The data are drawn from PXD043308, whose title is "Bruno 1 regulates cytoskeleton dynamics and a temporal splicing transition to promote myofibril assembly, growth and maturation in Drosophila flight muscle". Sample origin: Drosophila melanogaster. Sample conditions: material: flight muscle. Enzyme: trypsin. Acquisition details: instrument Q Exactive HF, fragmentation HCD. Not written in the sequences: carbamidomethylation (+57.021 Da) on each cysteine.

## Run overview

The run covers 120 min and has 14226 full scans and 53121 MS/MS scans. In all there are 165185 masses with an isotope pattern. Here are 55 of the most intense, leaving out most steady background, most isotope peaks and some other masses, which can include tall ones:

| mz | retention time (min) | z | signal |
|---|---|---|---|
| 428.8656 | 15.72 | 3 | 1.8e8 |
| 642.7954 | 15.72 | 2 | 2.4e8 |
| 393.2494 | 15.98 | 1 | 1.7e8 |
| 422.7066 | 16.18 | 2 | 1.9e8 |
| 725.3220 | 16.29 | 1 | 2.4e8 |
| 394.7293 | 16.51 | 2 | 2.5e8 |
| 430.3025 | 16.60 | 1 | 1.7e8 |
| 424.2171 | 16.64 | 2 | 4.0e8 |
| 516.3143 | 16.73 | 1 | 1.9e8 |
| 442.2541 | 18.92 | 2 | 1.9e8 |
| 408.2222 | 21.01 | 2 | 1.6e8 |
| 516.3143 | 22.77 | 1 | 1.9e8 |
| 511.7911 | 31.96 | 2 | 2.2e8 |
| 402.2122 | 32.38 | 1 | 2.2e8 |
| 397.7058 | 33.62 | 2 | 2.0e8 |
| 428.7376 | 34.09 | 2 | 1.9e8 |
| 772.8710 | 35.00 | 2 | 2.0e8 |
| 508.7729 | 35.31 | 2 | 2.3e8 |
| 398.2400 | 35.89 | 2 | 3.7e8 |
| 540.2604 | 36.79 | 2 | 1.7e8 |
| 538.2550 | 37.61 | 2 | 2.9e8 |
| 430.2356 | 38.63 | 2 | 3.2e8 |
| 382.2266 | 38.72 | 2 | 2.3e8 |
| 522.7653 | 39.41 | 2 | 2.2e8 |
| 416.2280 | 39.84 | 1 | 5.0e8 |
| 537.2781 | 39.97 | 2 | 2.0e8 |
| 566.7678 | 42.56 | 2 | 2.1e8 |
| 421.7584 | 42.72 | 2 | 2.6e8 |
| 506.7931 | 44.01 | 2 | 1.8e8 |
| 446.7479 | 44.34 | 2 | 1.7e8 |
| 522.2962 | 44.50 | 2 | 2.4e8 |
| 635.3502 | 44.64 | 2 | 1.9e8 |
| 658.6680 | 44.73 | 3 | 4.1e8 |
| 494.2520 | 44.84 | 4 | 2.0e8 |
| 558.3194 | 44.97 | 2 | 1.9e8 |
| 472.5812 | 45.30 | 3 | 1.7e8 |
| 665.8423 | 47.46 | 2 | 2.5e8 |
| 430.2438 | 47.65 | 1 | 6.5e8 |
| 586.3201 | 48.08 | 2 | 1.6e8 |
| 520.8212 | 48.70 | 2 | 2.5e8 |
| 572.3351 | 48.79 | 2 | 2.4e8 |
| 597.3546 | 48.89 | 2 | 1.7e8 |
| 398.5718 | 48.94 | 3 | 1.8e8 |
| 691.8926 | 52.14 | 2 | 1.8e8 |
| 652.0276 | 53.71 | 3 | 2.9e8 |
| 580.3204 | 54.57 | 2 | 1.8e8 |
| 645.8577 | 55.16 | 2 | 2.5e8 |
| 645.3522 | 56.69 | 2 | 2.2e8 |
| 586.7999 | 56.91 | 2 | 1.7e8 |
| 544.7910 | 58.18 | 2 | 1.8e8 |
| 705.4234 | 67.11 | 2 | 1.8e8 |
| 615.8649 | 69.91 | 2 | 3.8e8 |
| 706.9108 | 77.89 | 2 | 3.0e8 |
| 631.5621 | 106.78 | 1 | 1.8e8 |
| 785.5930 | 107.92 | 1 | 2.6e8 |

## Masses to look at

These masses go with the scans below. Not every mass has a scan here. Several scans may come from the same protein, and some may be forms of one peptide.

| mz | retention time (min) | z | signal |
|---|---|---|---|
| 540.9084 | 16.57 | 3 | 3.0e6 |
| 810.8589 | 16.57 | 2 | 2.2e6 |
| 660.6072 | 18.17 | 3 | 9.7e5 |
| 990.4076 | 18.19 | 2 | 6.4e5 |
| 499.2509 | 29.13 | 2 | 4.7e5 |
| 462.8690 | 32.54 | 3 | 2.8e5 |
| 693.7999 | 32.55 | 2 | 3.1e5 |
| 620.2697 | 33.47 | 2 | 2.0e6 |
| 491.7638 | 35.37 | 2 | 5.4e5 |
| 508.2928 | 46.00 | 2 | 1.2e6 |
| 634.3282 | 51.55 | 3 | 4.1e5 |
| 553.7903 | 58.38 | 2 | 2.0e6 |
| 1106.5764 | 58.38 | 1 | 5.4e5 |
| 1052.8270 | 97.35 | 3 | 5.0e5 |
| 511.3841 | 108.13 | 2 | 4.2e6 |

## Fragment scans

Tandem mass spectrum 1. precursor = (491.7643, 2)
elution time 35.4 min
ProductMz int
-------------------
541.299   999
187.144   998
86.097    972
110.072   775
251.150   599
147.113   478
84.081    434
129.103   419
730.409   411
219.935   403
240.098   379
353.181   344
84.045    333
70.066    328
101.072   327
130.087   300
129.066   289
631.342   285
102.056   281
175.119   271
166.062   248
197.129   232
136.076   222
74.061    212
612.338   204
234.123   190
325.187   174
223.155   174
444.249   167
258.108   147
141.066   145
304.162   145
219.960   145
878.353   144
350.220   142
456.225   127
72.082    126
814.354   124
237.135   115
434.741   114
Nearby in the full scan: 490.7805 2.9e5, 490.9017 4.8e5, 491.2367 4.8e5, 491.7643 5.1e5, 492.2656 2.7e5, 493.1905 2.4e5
Interpreted peaks:
mz,ion
70.066,immonium P
84.045,immonium E-H2O
84.081,immonium K-NH3
86.097,immonium L/I
101.072,immonium Q
102.056,a1
129.103,y1-H2O
130.087,y1-NH3
147.113,y1
240.098,b2-H2O
258.108,b2
353.181,b3-H2O
444.249,y4
541.299,y5
612.338,y6
Match: EQLAPPEAK
Probability correct: 99%

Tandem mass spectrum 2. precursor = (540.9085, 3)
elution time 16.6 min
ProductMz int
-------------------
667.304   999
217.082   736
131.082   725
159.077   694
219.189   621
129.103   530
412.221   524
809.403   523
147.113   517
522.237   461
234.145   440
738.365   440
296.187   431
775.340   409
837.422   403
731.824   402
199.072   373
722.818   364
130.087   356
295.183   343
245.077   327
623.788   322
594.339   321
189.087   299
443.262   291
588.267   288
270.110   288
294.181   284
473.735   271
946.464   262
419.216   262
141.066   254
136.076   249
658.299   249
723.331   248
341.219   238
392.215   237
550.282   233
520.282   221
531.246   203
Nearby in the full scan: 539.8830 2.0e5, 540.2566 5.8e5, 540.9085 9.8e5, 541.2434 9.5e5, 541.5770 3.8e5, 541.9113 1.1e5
Interpreted peaks:
mz,ion
129.103,y1-H2O
130.087,y1-NH3
131.082,a2
141.066,b2-H2O
147.113,y1
159.077,b2
189.087,internal ST
199.072,internal SE-H2O
217.082,internal SE
234.145,y2
270.110,b3-H2O
392.215,y4
473.735,y10++
522.237,y11-H2O++
531.246,y11++
550.282,y6
588.267,y12++
623.788,y13++
658.299,y14-H2O++
667.304,y14++
722.818,y15-H2O++
731.824,y15++
738.365,y8
775.340,y16++
809.403,y9
946.464,y10
Match: ASESANDHASTSAGTSK
Probability correct: 99%

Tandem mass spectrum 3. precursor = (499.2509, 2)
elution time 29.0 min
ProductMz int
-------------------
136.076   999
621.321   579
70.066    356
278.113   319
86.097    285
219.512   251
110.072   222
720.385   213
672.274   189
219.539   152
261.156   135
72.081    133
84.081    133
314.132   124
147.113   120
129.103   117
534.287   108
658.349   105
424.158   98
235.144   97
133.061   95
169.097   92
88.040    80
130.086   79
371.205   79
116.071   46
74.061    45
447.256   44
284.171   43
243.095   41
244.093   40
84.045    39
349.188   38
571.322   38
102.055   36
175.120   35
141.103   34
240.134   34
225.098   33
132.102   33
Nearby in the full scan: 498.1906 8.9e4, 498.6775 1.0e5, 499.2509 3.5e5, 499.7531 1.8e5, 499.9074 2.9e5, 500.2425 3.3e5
Interpreted peaks:
mz,ion
72.081,immonium V
84.081,immonium K-NH3
129.103,y1-H2O
130.086,y1-NH3
136.076,immonium Y
147.113,y1
261.156,y2
278.113,b3
447.256,y4
534.287,y5
621.321,y6
720.385,y7
Match: GGYVSSSVNK
Probability correct: 99%
Probable second peptide in the scan: TFHNGDPASTVSHK/3 at m/z 499.91, with y2 284.171, y3 371.205, y5 571.322, y6 658.349, b6 672.274

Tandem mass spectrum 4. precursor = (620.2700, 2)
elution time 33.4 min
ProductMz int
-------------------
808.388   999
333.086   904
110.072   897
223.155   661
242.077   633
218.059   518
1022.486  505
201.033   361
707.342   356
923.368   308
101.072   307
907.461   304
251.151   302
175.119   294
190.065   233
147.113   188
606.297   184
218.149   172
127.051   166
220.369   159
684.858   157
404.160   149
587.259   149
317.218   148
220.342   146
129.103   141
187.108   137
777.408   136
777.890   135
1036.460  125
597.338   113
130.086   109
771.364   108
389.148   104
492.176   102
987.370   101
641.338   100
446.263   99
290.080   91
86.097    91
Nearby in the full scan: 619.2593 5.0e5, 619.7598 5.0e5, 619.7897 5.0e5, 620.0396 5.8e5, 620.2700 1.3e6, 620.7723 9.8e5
Interpreted peaks:
mz,ion
129.103,y1-H2O
130.086,y1-NH3
147.113,y1
190.065,a2
218.059,b2
218.149,y2
290.080,internal CE
317.218,y3
333.086,b3
389.148,internal CEV
446.263,y4
492.176,internal TTCE
606.297,y5
707.342,y6
808.388,y7
907.461,y8
1022.486,y9
Match: GCDVTTCEVAK
Probability correct: 99%

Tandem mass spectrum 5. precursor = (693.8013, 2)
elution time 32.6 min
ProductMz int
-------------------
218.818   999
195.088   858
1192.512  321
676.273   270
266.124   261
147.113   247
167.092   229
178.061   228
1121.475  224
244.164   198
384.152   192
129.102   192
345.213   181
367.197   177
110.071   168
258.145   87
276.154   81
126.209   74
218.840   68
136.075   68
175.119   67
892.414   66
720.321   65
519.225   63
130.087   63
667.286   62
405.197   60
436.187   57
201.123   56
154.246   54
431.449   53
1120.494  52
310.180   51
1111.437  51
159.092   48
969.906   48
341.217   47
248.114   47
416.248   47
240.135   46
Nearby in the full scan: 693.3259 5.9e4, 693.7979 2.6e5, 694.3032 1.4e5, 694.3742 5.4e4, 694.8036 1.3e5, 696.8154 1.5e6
Interpreted peaks:
mz,ion
110.071,immonium H
129.102,y1-H2O
130.087,y1-NH3
147.113,y1
159.092,immonium W
167.092,a2
195.088,b2
248.114,b3-H2O
258.145,y2-H2O
266.124,b3
276.154,y2
405.197,y3
667.286,b8
720.321,y5
892.414,y7
1111.437,b11
1121.475,y10
1192.512,y11
Match: GHAGGDTAWEEEK
Probability correct: 99%

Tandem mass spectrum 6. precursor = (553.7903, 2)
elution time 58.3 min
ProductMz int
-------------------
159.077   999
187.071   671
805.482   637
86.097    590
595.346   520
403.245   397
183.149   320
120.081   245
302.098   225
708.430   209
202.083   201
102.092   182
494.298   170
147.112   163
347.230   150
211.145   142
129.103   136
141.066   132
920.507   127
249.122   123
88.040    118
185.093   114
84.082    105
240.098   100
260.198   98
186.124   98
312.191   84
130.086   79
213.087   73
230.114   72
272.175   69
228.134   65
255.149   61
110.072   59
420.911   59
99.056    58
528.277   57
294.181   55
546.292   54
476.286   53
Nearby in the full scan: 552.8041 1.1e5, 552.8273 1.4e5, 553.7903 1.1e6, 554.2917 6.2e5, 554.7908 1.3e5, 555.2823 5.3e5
Interpreted peaks:
mz,ion
84.082,immonium K-NH3
86.097,immonium L/I
88.040,a1
120.081,immonium F
129.103,y1-H2O
130.086,y1-NH3
147.112,y1
159.077,a2
183.149,internal PI-CO
185.093,internal DP-CO
187.071,b2
211.145,internal PI
213.087,internal DP
249.122,internal TF
260.198,y2
294.181,internal PIT-H2O
302.098,b3
312.191,internal PIT
347.230,y3
403.245,y7++
476.286,y4-H2O
494.298,y4
546.292,internal PITFS
595.346,y5
708.430,y6
805.482,y7
920.507,y8
Match: DADPITFSLK
Probability correct: 99%

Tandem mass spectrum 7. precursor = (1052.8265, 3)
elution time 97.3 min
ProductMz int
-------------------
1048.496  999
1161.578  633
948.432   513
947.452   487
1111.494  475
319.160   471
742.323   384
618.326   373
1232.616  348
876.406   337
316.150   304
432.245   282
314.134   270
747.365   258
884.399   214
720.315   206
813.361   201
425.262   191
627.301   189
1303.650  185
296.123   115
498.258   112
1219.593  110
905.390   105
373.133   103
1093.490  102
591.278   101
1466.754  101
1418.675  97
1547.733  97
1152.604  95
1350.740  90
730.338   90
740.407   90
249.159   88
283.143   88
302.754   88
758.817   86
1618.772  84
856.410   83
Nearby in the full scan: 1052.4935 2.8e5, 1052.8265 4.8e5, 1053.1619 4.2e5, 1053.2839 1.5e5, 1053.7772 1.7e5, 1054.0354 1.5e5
Interpreted peaks:
mz,ion
296.123,internal PDT-H2O
314.134,internal PDT
316.150,b3
319.160,y3
373.133,internal QED
432.245,y4
498.258,internal PDTLA
591.278,b5
618.326,y5
627.301,internal PDTLAE
720.315,b6
730.338,y6-NH3
747.365,y6
876.406,y7
947.452,y8
948.432,b8
1048.496,y9
1093.490,b9-H2O
1111.494,b9
1161.578,y10
1232.616,y11
1303.650,y12
1418.675,y13
1547.733,y14
1618.772,y15
Match: SDLFQEDLYPDTLAEDAAITAEEWIDGK selected as M+1
Probability correct: 99%

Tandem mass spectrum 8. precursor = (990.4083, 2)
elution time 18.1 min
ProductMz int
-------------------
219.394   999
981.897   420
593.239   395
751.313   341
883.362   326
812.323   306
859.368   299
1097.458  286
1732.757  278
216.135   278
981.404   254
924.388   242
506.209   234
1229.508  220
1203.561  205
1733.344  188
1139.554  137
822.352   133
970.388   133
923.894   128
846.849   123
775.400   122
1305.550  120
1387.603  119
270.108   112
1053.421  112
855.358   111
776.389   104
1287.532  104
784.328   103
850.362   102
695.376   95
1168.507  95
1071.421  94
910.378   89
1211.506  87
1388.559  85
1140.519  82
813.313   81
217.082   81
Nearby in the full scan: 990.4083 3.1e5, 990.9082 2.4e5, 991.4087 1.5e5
Relative to scan 2, this peptide measures about 359.10 Da heavier. Moved by the same mass: that scan's y1 to 506.209 (y4 here), y2 to 593.239 (y5 here), y4 to 751.313 (y7 here), y8 to 1097.458 (y11 here), y9 to 1168.507 (y12 here).
Interpreted peaks:
mz,ion
216.135,internal SK
217.082,internal SE
270.108,b3-H2O
506.209,y4
593.239,y5
751.313,y7
784.328,a8
812.323,b8
822.352,y8
846.849,y17++
850.362,b18-H2O++
855.358,a9
859.368,b18++
883.362,b9
923.894,b19++
924.388,b19++ iso1
970.388,b10
981.404,prec-H2O++
981.897,prec-NH3++
1053.421,b11-H2O
1071.421,b11
1097.458,y11
1168.507,y12
1211.506,b13-H2O
1229.508,b13
1287.532,y13-H2O
1305.550,y13
Match: ASESANDHASTSAGTSKDED
Probability correct: 99%

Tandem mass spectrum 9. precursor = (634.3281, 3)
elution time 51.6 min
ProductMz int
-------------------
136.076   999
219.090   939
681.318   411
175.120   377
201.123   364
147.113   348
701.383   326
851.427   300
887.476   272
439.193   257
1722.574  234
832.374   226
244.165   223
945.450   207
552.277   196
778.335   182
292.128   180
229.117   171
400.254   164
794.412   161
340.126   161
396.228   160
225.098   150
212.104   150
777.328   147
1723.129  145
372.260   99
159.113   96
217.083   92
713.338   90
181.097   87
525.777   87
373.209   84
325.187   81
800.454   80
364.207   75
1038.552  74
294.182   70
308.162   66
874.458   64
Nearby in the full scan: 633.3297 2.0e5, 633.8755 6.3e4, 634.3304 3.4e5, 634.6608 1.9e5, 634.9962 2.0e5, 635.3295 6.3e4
Interpreted peaks:
mz,ion
136.076,immonium Y
147.113,y1
225.098,b2
244.165,y2
340.126,b3
372.260,y3
439.193,b4
525.777,y9++
552.277,b5
681.318,b6
701.383,y6
794.412,b7
800.454,y7
851.427,b8
887.476,y8
Match: SHDVIEIGYSVDDVKPK
Probability correct: 99%

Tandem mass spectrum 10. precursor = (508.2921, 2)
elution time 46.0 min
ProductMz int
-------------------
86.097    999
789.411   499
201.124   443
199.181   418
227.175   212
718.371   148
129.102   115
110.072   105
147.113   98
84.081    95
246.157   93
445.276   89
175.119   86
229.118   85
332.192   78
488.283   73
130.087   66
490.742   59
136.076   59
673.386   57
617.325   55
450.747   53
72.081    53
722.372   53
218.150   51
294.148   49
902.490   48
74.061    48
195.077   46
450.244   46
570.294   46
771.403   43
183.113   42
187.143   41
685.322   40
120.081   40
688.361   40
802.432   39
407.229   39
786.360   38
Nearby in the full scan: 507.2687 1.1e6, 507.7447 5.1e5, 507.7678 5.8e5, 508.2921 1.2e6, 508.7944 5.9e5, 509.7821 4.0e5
Interpreted peaks:
mz,ion
74.061,immonium T
86.097,immonium L/I
175.119,y1
199.181,a2
227.175,b2
246.157,y2
488.283,y4
617.325,y5
718.371,y6
771.403,y7-H2O
789.411,y7
902.490,y8
Match: ILATELEAR
Probability correct: 99%

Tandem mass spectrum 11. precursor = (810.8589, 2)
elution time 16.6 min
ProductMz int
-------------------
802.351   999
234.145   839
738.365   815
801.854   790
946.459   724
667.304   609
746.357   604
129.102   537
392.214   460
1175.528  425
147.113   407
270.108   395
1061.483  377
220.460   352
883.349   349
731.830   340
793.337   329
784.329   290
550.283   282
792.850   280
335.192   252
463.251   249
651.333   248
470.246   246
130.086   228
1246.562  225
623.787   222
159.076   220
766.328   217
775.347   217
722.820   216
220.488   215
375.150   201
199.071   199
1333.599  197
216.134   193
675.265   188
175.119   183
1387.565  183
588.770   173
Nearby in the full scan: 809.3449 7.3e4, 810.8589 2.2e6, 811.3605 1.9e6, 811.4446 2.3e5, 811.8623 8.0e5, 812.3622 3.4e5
The same neutral mass as scan 2, in a different charge state and at about the same time. The peaks in common include that scan's y4, y6, y8, y10, y13++, y14++, y15++ and y16++.
Interpreted peaks:
mz,ion
129.102,y1-H2O
130.086,y1-NH3
147.113,y1
159.076,b2
216.134,y2-H2O
234.145,y2
270.108,b3-H2O
335.192,y3
375.150,b4
392.214,y4
463.251,y5
550.283,y6
623.787,y13++
651.333,y7
667.304,y14++
675.265,b7
722.820,y15-H2O++
731.830,y15++
738.365,y8
766.328,y16-H2O++
775.347,y16++
801.854,prec-H2O++
802.351,prec-NH3++
883.349,b9
946.459,y10
1061.483,y11
1175.528,y12
1246.562,y13
1333.599,y14
1387.565,b15
Match: ASESANDHASTSAGTSK
Probability correct: 99%

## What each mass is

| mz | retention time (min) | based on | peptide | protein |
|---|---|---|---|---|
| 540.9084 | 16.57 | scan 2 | ASESANDHASTSAGTSK | coro |
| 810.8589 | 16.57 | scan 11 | ASESANDHASTSAGTSK | coro |
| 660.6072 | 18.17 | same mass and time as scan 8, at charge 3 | ASESANDHASTSAGTSKDED | coro |
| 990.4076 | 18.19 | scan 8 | ASESANDHASTSAGTSKDED | coro |
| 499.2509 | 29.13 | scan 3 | GGYVSSSVNK | coro |
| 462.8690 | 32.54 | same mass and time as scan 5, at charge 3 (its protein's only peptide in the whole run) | GHAGGDTAWEEEK | Creld (rests on one peptide) |
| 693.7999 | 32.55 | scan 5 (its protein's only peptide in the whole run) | GHAGGDTAWEEEK | Creld (rests on one peptide) |
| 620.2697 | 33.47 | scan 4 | GCDVTTCEVAK | coro |
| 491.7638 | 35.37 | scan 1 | EQLAPPEAK | CNPYb |
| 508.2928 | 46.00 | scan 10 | ILATELEAR | CNPYb |
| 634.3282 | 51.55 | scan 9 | SHDVIEIGYSVDDVKPK | CNPYb |
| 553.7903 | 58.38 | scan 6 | DADPITFSLK | coro |
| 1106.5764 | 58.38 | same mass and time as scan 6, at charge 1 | DADPITFSLK | coro |
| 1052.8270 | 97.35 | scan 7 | SDLFQEDLYPDTLAEDAAITAEEWIDGK selected as M+1 | coro |
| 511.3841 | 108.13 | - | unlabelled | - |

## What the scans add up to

- Scans 1, 9 and 10: 3 peptides of Canopy b (CNPYb, Q9VVW7). These scans cover residues 41-49, 56-72 and 199-207 of its 221 residues.
- Scans 2, 3, 4, 6, 7, 8 and 11: 6 peptides of Coronin (coro, A0A0B4KEJ7). These scans cover residues 323-333, 354-391, 399-408 and 516-535 of its 535 residues.